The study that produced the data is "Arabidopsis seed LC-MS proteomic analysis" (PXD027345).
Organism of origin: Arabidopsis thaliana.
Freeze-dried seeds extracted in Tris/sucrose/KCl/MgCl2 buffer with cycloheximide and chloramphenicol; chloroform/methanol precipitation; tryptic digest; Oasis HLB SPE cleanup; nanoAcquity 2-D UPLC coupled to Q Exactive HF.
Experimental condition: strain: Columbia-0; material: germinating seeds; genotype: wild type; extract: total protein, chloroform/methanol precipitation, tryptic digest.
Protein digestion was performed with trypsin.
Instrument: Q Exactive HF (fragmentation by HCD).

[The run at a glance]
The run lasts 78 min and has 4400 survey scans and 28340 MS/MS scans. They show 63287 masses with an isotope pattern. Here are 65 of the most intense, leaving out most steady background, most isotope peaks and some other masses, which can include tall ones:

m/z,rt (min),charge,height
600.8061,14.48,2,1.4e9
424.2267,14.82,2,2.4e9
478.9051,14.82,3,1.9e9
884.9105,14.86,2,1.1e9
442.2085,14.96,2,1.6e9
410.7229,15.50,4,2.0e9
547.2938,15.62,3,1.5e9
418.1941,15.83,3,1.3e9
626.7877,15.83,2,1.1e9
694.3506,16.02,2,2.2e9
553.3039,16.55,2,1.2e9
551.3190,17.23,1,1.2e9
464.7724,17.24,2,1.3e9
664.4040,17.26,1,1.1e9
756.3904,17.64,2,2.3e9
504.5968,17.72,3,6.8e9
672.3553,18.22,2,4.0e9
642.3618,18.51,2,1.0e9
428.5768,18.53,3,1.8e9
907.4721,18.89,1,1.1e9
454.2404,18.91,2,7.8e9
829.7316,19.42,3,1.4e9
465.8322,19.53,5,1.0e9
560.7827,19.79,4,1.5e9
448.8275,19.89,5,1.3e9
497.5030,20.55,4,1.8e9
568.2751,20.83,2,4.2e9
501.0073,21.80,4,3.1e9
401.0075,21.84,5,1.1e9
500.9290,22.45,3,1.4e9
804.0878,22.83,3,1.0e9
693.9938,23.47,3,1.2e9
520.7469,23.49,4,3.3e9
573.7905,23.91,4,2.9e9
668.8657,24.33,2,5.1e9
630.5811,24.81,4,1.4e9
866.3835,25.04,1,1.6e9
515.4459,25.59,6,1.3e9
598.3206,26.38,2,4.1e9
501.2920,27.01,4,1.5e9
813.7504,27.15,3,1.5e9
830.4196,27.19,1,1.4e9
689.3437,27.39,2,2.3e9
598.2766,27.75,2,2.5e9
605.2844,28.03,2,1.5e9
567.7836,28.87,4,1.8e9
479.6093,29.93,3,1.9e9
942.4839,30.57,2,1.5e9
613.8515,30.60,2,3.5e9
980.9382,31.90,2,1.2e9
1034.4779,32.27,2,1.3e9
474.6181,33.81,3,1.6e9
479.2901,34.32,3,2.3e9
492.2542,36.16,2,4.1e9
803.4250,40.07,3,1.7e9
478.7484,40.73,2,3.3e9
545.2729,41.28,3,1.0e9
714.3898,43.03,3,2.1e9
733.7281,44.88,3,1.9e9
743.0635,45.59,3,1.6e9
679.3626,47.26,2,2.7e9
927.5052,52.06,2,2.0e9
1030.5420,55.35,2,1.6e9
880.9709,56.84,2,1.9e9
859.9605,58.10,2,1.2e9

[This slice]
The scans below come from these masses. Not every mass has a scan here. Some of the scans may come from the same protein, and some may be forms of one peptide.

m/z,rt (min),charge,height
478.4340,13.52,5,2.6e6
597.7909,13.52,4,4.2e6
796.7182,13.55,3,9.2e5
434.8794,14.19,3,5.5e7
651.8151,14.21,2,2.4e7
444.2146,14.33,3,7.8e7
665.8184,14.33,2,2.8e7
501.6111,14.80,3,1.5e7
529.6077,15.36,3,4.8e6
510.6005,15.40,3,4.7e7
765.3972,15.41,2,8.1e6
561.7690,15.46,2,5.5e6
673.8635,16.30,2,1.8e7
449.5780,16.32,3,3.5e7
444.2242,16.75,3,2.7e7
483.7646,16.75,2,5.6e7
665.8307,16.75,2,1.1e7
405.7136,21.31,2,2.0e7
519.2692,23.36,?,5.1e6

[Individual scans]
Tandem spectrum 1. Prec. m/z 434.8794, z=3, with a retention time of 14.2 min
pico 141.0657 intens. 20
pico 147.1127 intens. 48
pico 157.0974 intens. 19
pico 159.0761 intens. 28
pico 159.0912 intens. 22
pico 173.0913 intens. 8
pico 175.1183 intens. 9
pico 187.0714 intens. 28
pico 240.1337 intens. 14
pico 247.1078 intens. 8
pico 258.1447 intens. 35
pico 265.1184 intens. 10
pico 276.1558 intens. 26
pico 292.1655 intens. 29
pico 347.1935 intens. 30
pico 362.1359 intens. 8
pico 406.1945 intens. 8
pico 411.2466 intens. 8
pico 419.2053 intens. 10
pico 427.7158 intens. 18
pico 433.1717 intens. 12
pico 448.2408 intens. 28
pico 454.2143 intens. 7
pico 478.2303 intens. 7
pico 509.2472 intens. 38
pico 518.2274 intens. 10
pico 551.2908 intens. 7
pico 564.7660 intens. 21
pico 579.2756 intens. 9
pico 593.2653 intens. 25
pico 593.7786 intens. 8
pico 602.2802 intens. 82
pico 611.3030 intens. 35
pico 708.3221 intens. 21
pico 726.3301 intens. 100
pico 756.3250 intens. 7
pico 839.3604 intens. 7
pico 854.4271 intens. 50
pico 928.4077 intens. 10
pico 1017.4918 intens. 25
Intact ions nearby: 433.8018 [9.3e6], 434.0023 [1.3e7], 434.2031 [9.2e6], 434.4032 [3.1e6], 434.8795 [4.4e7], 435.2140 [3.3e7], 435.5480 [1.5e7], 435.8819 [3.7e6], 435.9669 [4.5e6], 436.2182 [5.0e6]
Annotated peaks: 147.1127 -> y1 +K, 276.1558 -> y2 +E, 347.1935 -> y3 +A, 448.2408 -> y4 +T, 611.3030 -> y5 +Y, 726.3301 -> y6 +D, 854.4271 -> y7 +K, 427.7158 -> y7++, 1017.4918 -> y8 +Y, 509.2472 -> y8++, 602.2802 -> y10++ +GE, 157.0974 -> b2 +VG, 708.3221 -> y6-H2O, 419.2053 -> y7-NH3++, 564.7660 -> y9-H2O++, 258.1447 -> a3, 159.0761 -> internal GE-CO, 173.0913 -> internal TA, 187.0714 -> internal GE, 247.1078 -> internal YT-H2O, 265.1184 -> internal YT, 292.1655 -> internal YK, 478.2303 -> internal GEYK
Match: VGEYKDYTAEK (99%)
Protein: Late embryogenesis abundant protein At3g53040 (At3g53040, Q9LF88)

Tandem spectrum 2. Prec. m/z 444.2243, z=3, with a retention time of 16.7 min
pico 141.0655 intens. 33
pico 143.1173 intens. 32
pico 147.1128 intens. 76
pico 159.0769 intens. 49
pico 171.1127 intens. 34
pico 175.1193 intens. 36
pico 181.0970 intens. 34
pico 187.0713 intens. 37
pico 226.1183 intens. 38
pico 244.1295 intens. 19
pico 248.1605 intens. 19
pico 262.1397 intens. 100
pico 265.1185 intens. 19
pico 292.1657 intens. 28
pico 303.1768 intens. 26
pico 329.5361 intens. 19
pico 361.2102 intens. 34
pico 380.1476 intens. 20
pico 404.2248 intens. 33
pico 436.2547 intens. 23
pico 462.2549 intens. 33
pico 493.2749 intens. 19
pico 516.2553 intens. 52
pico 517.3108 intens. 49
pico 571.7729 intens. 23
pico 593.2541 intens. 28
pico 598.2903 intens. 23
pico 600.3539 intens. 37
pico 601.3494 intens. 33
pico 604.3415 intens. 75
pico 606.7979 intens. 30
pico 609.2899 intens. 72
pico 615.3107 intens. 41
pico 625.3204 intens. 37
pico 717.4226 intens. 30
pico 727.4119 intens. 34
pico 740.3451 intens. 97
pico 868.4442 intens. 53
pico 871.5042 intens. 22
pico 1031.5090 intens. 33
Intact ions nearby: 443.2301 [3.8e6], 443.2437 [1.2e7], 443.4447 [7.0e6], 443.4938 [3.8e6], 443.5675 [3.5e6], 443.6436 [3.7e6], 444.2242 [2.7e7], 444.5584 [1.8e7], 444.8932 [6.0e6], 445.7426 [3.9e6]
Annotated peaks: 147.1128 -> y1 +K, 262.1397 -> y2 +D, 361.2102 -> y3 +V, 462.2549 -> y4 +T, 625.3204 -> y5 +Y, 740.3451 -> y6 +D, 868.4442 -> y7 +K, 1031.5090 -> y8 +Y, 516.2553 -> y8++, 609.2899 -> y10++ +GE, 171.1127 -> b2 +LG, 244.1295 -> y2-H2O, 571.7729 -> y9-H2O++, 143.1173 -> a2, 159.0769 -> internal GE-CO, 187.0713 -> internal GE, 265.1185 -> internal YT, 292.1657 -> internal YK, 380.1476 -> internal DYT
Match: LGEYKDYTVDK (99%)
Protein: Late embryogenesis abundant protein At3g53040 (At3g53040, Q9LF88)

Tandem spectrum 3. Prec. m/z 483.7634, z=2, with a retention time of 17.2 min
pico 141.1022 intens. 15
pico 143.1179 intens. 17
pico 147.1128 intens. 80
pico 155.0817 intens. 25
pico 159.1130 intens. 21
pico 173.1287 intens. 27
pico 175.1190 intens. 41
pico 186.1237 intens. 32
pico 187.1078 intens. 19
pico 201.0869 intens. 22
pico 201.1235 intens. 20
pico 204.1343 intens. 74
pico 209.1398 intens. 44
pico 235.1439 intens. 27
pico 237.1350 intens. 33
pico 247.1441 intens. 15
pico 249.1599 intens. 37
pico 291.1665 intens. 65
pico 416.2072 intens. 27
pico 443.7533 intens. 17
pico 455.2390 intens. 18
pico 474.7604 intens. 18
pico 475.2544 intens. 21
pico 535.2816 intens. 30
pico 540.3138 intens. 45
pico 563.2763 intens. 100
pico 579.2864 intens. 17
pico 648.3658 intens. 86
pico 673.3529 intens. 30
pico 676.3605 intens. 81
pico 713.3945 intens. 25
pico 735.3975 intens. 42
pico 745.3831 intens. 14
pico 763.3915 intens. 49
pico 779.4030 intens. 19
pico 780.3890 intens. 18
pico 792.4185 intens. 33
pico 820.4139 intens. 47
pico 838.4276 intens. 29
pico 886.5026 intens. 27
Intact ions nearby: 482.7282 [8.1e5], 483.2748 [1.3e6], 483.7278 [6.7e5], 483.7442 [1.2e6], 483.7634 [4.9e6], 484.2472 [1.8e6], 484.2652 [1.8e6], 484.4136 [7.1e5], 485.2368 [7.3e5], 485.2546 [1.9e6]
Annotated peaks: 147.1128 -> y1 +K, 204.1343 -> y2 +G, 291.1665 -> y3 +S, 416.2072 -> b4, 563.2763 -> b5 +F, 676.3605 -> b6 +L, 763.3915 -> b7 +S, 820.4139 -> b8 +G, 186.1237 -> y2-H2O, 187.1078 -> y2-NH3, 745.3831 -> b7-H2O, 535.2816 -> a5, 648.3658 -> a6, 735.3975 -> a7, 792.4185 -> a8, 474.7604 -> precursor-H2O++, 475.2544 -> precursor-NH3++, 173.1287 -> internal LS-CO, 201.1235 -> internal LS
Match: RAMGFLSGK (99%)
Protein: Late embryogenesis abundant protein At3g53040 (At3g53040, Q9LF88) (or a close relative)

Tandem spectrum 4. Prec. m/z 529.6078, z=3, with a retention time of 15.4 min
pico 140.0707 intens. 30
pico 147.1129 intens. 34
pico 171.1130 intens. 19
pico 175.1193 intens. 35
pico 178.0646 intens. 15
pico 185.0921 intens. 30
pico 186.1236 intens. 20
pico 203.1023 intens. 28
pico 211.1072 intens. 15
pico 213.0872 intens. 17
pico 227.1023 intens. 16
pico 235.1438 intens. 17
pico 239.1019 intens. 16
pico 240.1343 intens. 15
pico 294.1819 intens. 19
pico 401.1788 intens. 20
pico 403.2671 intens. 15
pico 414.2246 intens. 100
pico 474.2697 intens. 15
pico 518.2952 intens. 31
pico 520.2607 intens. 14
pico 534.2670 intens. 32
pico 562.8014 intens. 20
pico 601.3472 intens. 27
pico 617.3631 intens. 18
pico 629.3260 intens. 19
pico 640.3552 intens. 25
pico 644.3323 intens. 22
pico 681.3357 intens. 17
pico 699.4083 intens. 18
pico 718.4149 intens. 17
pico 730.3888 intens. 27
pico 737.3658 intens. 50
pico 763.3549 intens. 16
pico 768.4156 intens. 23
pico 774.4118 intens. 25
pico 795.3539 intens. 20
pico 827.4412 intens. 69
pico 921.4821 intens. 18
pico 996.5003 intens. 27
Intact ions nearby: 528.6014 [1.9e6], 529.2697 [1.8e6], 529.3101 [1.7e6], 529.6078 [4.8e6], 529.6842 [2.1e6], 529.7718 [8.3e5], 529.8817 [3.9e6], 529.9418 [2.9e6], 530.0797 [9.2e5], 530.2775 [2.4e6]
Compared with scan 2, the neutral mass is about 256.15 Da heavier. The peaks in common include scan 2's b2 and y1. Moved by the same mass, divided by the ion's charge: scan 2's y2 to 518.2952 (y4 here), y3 to 617.3631 (y5 here), y4 to 718.4149 (y6 here), y6 to 996.5003 (y8 here), y8++ to 644.3323 (y10++ here).
Annotated peaks: 147.1129 -> y1 +K, 403.2671 -> y3 +K(cam)A, 518.2952 -> y4 +D, 617.3631 -> y5 +V, 718.4149 -> y6 +T, 996.5003 -> y8 +DY, 562.8014 -> y9++ +K, 644.3323 -> y10++ +Y, 737.3658 -> y12++ +GE, 171.1130 -> b2 +LG
Match: LGEYKDYTVDK(cam)AK (65%) / LGEYKDYTVDKAK(cam) (5%)
Same sequence; the site is what is uncertain.
Protein: Late embryogenesis abundant protein At3g53040 (At3g53040, Q9LF88), if the peptide is right

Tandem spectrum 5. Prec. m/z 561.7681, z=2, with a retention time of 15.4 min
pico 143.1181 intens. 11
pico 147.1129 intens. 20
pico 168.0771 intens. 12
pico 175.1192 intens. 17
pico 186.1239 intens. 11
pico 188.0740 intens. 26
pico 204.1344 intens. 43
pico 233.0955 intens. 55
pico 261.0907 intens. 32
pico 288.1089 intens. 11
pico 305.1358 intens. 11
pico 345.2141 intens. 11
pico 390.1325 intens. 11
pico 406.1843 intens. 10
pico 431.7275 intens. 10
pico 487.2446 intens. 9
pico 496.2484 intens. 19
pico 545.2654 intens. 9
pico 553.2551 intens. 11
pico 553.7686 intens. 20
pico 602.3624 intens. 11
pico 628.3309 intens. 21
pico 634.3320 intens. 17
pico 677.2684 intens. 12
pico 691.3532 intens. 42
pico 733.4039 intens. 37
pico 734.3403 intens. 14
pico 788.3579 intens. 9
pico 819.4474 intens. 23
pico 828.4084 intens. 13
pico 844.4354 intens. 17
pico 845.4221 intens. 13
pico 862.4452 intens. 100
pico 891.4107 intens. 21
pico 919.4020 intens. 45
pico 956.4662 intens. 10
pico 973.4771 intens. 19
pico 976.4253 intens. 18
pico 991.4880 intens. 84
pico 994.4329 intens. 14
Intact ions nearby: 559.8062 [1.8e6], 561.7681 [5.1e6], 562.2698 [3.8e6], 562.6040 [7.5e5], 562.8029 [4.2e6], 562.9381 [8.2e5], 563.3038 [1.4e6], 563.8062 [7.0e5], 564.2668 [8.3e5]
Annotated peaks: 147.1129 -> y1 +K, 204.1344 -> y2 +G, 602.3624 -> y5 +RLE, 733.4039 -> y6 +M, 862.4452 -> y7 +E, 431.7275 -> y7++, 991.4880 -> y8 +E, 496.2484 -> y8++, 261.0907 -> b2 +ME, 390.1325 -> b3 +E, 677.2684 -> b5 +MR, 919.4020 -> b7 +LE, 976.4253 -> b8 +G, 186.1239 -> y2-H2O, 844.4354 -> y7-H2O, 845.4221 -> y7-NH3, 973.4771 -> y8-H2O, 487.2446 -> y8-H2O++, 233.0955 -> a2, 891.4107 -> a7, 553.2551 -> precursor-NH3++
Match: MEEMRLEGK (99%)
Protein: Late embryogenesis abundant protein At3g53040 (At3g53040, Q9LF88) (or a close relative)

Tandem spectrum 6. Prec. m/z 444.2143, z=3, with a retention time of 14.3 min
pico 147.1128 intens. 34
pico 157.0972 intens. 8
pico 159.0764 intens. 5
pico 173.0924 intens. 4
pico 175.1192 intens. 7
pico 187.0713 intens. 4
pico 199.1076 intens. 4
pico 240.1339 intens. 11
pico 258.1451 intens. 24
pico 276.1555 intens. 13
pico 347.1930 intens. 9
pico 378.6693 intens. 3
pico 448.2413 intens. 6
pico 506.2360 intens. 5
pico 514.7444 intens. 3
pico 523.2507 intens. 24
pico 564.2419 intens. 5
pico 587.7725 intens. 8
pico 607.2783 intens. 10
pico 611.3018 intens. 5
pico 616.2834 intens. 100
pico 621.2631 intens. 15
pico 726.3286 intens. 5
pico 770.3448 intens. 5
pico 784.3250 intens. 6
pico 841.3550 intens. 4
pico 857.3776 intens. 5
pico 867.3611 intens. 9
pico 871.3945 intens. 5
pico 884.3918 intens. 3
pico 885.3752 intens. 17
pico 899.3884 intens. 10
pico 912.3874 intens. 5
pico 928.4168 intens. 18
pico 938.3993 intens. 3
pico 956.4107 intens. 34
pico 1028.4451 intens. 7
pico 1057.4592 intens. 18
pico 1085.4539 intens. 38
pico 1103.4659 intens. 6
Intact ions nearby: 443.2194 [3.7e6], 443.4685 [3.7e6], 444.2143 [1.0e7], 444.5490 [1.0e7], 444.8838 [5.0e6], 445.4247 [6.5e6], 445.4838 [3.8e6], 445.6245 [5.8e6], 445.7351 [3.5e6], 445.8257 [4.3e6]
Annotated peaks: 147.1128 -> y1 +K, 276.1555 -> y2 +E, 347.1930 -> y3 +A, 448.2413 -> y4 +T, 611.3018 -> y5 +Y, 726.3286 -> y6 +D, 523.2507 -> y8++ +YR, 587.7725 -> y9++ +E, 616.2834 -> y10++ +G, 157.0972 -> b2 +VG, 607.2783 -> y10-H2O++, 258.1451 -> a3, 159.0764 -> internal GE-CO, 173.0924 -> internal TA, 187.0713 -> internal GE, 506.2360 -> internal GEYR, 564.2419 -> internal EYRD
Match: VGEYRDYTAEK (99%)
Protein: Late embryogenesis abundant protein At3g53040 (At3g53040, Q9LF88)

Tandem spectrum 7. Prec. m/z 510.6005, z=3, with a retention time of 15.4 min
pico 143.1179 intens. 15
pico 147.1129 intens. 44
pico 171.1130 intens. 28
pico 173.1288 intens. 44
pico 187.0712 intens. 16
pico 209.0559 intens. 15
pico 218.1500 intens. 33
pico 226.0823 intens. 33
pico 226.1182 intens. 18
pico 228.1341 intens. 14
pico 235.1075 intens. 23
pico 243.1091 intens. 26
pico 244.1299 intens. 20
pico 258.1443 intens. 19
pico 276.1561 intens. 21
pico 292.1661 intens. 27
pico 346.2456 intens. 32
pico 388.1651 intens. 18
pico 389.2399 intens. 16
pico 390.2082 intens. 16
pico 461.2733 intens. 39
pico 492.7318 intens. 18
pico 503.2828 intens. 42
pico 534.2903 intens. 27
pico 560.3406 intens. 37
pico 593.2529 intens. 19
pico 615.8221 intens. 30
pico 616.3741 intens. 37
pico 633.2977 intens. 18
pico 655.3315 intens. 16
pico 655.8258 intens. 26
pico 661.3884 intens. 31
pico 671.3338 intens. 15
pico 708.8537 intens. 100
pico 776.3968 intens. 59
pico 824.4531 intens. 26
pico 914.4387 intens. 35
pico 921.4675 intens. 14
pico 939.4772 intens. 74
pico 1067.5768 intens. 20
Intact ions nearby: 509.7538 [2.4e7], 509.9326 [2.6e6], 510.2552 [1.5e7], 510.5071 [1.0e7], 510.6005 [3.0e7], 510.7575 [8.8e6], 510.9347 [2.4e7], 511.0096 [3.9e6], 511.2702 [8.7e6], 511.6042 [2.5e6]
Compared with scan 2, the neutral mass is about 199.13 Da heavier. The peaks in common include scan 2's b2 and y1. Moved by the same mass: scan 2's y2 to 461.2733 (y4 here), y3 to 560.3406 (y5 here), y4 to 661.3884 (y6 here), y5 to 824.4531 (y7 here), y6 to 939.4772 (y8 here).
Annotated peaks: 147.1129 -> y1 +K, 218.1500 -> y2 +A, 346.2456 -> y3 +K, 461.2733 -> y4 +D, 560.3406 -> y5 +V, 661.3884 -> y6 +T, 824.4531 -> y7 +Y, 939.4772 -> y8 +D, 1067.5768 -> y9 +K, 534.2903 -> y9++, 615.8221 -> y10++ +Y, 708.8537 -> y12++ +GE, 171.1130 -> b2 +LG, 921.4675 -> y8-H2O, 671.3338 -> y11-H2O++, 143.1179 -> a2, 187.0712 -> internal GE, 244.1299 -> internal KD, 292.1661 -> internal YK
Match: LGEYKDYTVDKAK (99%)
Protein: Late embryogenesis abundant protein At3g53040 (At3g53040, Q9LF88)

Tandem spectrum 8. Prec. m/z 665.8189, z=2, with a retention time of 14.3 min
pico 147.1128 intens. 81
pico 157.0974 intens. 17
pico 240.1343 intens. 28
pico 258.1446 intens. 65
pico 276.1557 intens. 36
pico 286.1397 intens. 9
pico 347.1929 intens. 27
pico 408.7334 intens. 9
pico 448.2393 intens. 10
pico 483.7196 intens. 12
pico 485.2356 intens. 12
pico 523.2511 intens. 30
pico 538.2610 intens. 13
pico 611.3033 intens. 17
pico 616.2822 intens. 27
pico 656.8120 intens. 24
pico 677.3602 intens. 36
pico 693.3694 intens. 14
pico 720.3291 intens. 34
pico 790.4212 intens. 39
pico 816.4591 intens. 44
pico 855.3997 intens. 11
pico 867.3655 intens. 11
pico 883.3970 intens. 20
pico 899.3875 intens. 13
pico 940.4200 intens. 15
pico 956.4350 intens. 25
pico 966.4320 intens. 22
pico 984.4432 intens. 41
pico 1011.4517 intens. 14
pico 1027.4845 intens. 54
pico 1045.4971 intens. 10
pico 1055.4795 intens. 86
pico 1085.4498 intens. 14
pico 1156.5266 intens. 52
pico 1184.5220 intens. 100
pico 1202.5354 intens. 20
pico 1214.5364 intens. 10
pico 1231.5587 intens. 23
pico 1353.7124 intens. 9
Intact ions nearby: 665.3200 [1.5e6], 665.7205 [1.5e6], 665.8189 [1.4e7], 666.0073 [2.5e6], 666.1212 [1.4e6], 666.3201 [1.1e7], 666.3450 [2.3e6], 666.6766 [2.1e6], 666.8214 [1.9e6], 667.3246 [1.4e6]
Same neutral mass as scan 6, in a different charge state and at about the same time. Shared peaks include that scan's b2, y1, y2, y3, y4, y5, y8++ and y10++.
Annotated peaks: 147.1128 -> y1 +K, 276.1557 -> y2 +E, 347.1929 -> y3 +A, 448.2393 -> y4 +T, 611.3033 -> y5 +Y, 1045.4971 -> y8 +YRD, 523.2511 -> y8++, 1231.5587 -> y10 +GE, 616.2822 -> y10++, 157.0974 -> b2 +VG, 286.1397 -> b3 +E, 720.3291 -> b6 +YRD, 883.3970 -> b7 +Y, 984.4432 -> b8 +T, 1055.4795 -> b9 +A, 1184.5220 -> b10 +E, 1027.4845 -> y8-H2O, 1156.5266 -> y9-H2O, 1214.5364 -> y10-NH3, 966.4320 -> b8-H2O, 483.7196 -> b8-H2O++, 258.1446 -> a3, 855.3997 -> a7, 656.8120 -> precursor-H2O++
Match: VGEYRDYTAEK (99%)
Protein: Late embryogenesis abundant protein At3g53040 (At3g53040, Q9LF88)

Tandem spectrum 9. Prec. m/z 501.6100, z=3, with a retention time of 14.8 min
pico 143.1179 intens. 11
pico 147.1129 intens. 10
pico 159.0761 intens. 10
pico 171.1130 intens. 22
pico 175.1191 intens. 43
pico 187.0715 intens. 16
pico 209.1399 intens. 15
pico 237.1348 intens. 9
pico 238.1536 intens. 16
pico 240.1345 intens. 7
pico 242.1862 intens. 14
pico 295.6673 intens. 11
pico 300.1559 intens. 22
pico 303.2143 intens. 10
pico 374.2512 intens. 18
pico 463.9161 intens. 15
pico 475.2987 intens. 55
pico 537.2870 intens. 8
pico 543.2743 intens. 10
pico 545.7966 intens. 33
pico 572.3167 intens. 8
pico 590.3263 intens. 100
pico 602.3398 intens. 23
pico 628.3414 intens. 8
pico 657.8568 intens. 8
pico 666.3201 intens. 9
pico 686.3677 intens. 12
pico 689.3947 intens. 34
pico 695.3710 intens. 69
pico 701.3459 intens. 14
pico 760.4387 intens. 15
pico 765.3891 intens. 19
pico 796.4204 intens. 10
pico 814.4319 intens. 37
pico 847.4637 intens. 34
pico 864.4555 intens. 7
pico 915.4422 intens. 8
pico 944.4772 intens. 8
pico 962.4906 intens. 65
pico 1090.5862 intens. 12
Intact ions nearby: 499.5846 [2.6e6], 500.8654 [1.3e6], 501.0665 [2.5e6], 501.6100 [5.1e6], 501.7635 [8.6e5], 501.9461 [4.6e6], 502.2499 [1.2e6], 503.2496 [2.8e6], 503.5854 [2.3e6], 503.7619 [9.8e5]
Annotated peaks: 175.1191 -> y1 +R, 303.2143 -> y2 +K, 374.2512 -> y3 +A, 475.2987 -> y4 +T, 238.1536 -> y4++, 590.3263 -> y5 +D, 295.6673 -> y5++, 689.3947 -> y6 +V, 760.4387 -> y7 +A, 847.4637 -> y8 +S, 962.4906 -> y9 +D, 1090.5862 -> y10 +K, 545.7966 -> y10++, 602.3398 -> y11++ +L, 695.3710 -> y13++ +GE, 463.9161 -> y13+++, 171.1130 -> b2 +IG, 300.1559 -> b3 +E, 814.4319 -> b8, 572.3167 -> y5-H2O, 944.4772 -> y9-H2O, 537.2870 -> y10-NH3++, 657.8568 -> y12-H2O++, 686.3677 -> y13-H2O++, 796.4204 -> b8-H2O, 143.1179 -> a2, 159.0761 -> internal SA, 187.0715 -> internal GE, 242.1862 -> internal LK
Match: IGELKDSAVDTAKR (99%)
Protein: Late embryogenesis abundant protein At3g53040 (At3g53040, Q9LF88)

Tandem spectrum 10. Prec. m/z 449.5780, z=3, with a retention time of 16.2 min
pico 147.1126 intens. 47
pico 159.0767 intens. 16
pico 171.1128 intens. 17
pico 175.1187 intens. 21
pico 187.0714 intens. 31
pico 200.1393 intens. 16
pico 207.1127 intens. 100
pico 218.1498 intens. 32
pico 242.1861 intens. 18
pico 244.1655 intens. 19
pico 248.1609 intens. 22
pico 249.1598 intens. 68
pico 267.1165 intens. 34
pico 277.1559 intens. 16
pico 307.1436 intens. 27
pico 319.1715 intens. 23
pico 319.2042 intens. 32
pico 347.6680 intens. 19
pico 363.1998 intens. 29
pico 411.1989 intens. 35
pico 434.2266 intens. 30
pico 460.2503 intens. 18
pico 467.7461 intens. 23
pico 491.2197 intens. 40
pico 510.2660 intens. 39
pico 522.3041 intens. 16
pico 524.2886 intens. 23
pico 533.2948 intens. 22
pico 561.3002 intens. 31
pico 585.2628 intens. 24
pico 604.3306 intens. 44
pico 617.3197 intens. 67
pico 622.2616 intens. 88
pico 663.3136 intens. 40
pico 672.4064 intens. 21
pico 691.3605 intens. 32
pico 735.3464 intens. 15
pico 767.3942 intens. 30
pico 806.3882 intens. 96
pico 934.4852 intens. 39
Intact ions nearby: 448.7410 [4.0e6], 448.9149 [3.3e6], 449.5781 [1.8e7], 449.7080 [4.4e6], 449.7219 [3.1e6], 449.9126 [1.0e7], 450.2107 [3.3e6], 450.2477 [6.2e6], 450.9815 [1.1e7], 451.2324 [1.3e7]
Compared with scan 9, this peptide measures about 156.10 Da lighter. Shared peaks include that scan's b2. Moved by the same mass: scan 9's y2 to 147.1126 (y1 here), y3 to 218.1498 (y2 here), y5 to 434.2266 (y4 here), y6 to 533.2948 (y5 here), y7 to 604.3306 (y6 here).
Annotated peaks: 147.1126 -> y1 +K, 218.1498 -> y2 +A, 434.2266 -> y4 +DT, 533.2948 -> y5 +V, 604.3306 -> y6 +A, 691.3605 -> y7 +S, 806.3882 -> y8 +D, 934.4852 -> y9 +K, 467.7461 -> y9++, 524.2886 -> y10++ +L, 617.3197 -> y12++ +GE, 171.1128 -> b2 +IG, 200.1393 -> y2-H2O
Match: IGELKDSAVDTAK (99%)
Protein: Late embryogenesis abundant protein At3g53040 (At3g53040, Q9LF88)

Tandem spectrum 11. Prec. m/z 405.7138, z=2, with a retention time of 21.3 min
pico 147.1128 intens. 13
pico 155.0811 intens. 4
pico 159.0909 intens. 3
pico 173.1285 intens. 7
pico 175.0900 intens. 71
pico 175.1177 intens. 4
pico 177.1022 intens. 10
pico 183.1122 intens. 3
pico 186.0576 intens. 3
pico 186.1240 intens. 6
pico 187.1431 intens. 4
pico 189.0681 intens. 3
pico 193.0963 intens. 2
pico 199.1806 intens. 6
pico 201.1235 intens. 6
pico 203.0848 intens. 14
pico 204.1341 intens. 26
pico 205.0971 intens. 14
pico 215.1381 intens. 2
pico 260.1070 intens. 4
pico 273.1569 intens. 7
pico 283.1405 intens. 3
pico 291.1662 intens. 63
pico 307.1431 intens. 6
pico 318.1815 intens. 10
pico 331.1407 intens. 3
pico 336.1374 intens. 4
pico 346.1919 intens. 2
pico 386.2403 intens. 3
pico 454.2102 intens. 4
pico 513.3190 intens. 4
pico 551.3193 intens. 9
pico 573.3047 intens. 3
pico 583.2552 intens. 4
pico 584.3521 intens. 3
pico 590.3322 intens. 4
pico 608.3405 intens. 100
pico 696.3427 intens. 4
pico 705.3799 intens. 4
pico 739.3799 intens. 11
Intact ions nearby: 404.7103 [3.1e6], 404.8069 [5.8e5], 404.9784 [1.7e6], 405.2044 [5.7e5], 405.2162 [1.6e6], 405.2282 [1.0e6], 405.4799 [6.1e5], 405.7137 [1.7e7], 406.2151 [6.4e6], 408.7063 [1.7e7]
Against scan 3, the neutral mass is about 156.10 Da lighter. Shared peaks include that scan's y1, y2 and y3. Shifted by that mass: scan 3's b4 to 260.1070 (b3 here).
Annotated peaks: 147.1128 -> y1 +K, 204.1341 -> y2 +G, 291.1662 -> y3 +S, 551.3193 -> y5 +FL, 608.3405 -> y6 +G, 739.3799 -> y7 +M, 203.0848 -> b2 +AM, 260.1070 -> b3 +G, 186.1240 -> y2-H2O, 273.1569 -> y3-H2O, 386.2403 -> y4-H2O, 590.3322 -> y6-H2O, 175.0900 -> a2, 173.1285 -> internal LS-CO, 177.1022 -> internal GF-CO, 183.1122 -> internal LS-H2O, 189.0681 -> internal MG, 201.1235 -> internal LS, 205.0971 -> internal GF, 318.1815 -> internal GFL, 336.1374 -> internal MGF
Match: AMGFLSGK (99%)
Protein: Late embryogenesis abundant protein At3g53040 (At3g53040, Q9LF88) (or a close relative)

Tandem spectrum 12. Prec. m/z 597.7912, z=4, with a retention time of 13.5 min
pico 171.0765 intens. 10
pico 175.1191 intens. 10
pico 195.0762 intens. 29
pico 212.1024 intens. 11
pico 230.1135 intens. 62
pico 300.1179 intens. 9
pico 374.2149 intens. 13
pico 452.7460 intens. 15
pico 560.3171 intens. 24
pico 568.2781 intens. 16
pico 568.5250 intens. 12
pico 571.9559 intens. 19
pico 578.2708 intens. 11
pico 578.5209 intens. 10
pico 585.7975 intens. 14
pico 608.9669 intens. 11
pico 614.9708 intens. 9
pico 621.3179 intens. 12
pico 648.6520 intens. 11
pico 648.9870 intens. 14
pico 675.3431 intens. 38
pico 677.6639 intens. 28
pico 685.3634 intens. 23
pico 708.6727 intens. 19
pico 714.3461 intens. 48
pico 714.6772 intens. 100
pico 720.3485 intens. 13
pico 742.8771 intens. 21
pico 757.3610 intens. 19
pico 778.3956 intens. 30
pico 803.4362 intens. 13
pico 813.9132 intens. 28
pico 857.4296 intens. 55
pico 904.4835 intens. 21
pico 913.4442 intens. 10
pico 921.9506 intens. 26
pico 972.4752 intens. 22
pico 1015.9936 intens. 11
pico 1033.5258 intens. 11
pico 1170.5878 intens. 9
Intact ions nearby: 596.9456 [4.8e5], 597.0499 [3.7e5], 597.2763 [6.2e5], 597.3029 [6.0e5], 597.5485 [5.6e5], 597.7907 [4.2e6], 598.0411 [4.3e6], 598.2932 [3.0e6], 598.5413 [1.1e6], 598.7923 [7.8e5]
Annotated peaks: 175.1191 -> y1 +R, 374.2149 -> y3 +AQ, 560.3171 -> y5 +SV, 675.3431 -> y6 +D, 803.4362 -> y7 +K, 904.4835 -> y8 +T, 452.7460 -> y8++, 1033.5258 -> y9 +E, 1170.5878 -> y10 +H, 585.7975 -> y10++, 621.3179 -> y11++ +A, 685.3634 -> y12++ +K, 742.8771 -> y13++ +D, 778.3956 -> y14++ +A, 813.9132 -> y15++ +A, 857.4296 -> y16++ +S, 571.9559 -> y16+++, 921.9506 -> y17++ +E, 614.9708 -> y17+++, 972.4752 -> y18++ +T, 648.6520 -> y18+++, 1015.9936 -> y19++ +S, 677.6639 -> y19+++, 720.3485 -> y20+++ +Q, 230.1135 -> b2 +TQ, 913.4442 -> y17-NH3++, 212.1024 -> b2-H2O, 648.9870 -> y18+++ 13C
Match: TQQSTESAADKAHETKDSVAQR (99%)
Protein: Late embryogenesis abundant protein At3g53040 (At3g53040, Q9LF88)

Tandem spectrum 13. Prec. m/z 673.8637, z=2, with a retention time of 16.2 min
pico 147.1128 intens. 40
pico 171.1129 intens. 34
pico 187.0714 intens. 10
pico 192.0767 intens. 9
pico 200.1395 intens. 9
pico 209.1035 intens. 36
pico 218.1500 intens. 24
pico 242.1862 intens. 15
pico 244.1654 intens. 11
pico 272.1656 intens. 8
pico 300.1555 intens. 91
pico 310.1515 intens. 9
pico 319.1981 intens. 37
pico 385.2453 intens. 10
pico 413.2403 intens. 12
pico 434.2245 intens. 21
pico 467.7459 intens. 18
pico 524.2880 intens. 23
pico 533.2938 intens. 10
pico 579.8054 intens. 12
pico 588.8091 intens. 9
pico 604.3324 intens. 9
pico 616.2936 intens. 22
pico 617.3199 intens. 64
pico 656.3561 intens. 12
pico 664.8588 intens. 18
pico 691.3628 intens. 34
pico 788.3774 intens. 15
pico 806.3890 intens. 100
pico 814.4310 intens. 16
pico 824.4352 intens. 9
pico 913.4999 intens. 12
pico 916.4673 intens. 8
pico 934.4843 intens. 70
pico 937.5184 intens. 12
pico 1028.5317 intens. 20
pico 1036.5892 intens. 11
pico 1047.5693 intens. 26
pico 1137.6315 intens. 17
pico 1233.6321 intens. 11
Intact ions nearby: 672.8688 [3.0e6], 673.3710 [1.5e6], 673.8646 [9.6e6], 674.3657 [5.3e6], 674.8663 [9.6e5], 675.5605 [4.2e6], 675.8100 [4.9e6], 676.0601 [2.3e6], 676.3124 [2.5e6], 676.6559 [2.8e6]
The same neutral mass as scan 10, at another charge and at about the same time. Recurring here: that scan's y5, y6, y7, y8, y9, y9++, y10++ and y12++.
Annotated peaks: 147.1128 -> y1 +K, 218.1500 -> y2 +A, 319.1981 -> y3 +T, 434.2245 -> y4 +D, 533.2938 -> y5 +V, 604.3324 -> y6 +A, 691.3628 -> y7 +S, 806.3890 -> y8 +D, 934.4843 -> y9 +K, 467.7459 -> y9++, 1047.5693 -> y10 +L, 524.2880 -> y10++, 588.8091 -> y11++ +E, 1233.6321 -> y12 +G, 617.3199 -> y12++, 171.1129 -> b2 +IG, 300.1555 -> b3 +E, 413.2403 -> b4 +L, 656.3561 -> b6 +KD, 814.4310 -> b8 +SA, 913.4999 -> b9 +V, 1028.5317 -> b10 +D, 200.1395 -> y2-H2O, 788.3774 -> y8-H2O, 916.4673 -> y9-H2O, 579.8054 -> y11-H2O++, 385.2453 -> a4, 664.8588 -> precursor-H2O++, 187.0714 -> internal GE, 242.1862 -> internal LK
Match: IGELKDSAVDTAK (99%)
Protein: Late embryogenesis abundant protein At3g53040 (At3g53040, Q9LF88)

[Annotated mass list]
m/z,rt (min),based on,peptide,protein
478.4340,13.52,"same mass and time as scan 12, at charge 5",TQQSTESAADKAHETKDSVAQR,At3g53040
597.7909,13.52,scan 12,TQQSTESAADKAHETKDSVAQR,At3g53040
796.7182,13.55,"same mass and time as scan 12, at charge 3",TQQSTESAADKAHETKDSVAQR,At3g53040
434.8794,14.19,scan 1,VGEYKDYTAEK,At3g53040
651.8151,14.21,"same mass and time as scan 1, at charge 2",VGEYKDYTAEK,At3g53040
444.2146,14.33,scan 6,VGEYRDYTAEK,At3g53040
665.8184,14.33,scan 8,VGEYRDYTAEK,At3g53040
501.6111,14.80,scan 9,IGELKDSAVDTAKR,At3g53040
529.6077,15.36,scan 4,LGEYKDYTVDK(cam)AK (uncertain),"At3g53040, if the peptide is right"
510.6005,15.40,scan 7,LGEYKDYTVDKAK,At3g53040
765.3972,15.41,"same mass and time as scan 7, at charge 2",LGEYKDYTVDKAK,At3g53040
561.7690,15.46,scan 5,MEEMRLEGK,At3g53040 (or a close relative)
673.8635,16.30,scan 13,IGELKDSAVDTAK,At3g53040
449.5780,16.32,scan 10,IGELKDSAVDTAK,At3g53040
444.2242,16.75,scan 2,LGEYKDYTVDK,At3g53040
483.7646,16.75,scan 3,RAMGFLSGK,At3g53040 (or a close relative)
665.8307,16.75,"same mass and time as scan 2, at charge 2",LGEYKDYTVDK,At3g53040
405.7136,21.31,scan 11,AMGFLSGK,At3g53040 (or a close relative)
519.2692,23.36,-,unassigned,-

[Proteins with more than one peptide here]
- Scans 1, 2, 3, 5, 6, 7, 8, 9, 10, 11, 12 and 13: 10 peptides of Late embryogenesis abundant protein At3g53040 (At3g53040, Q9LF88). These scans cover residues 197-209, 241-251, 270-280, 292-313, 343-351 and 361-382 of its 479 residues. 3 of the peptides could also come from a close relative. Scan 4 may belong here too.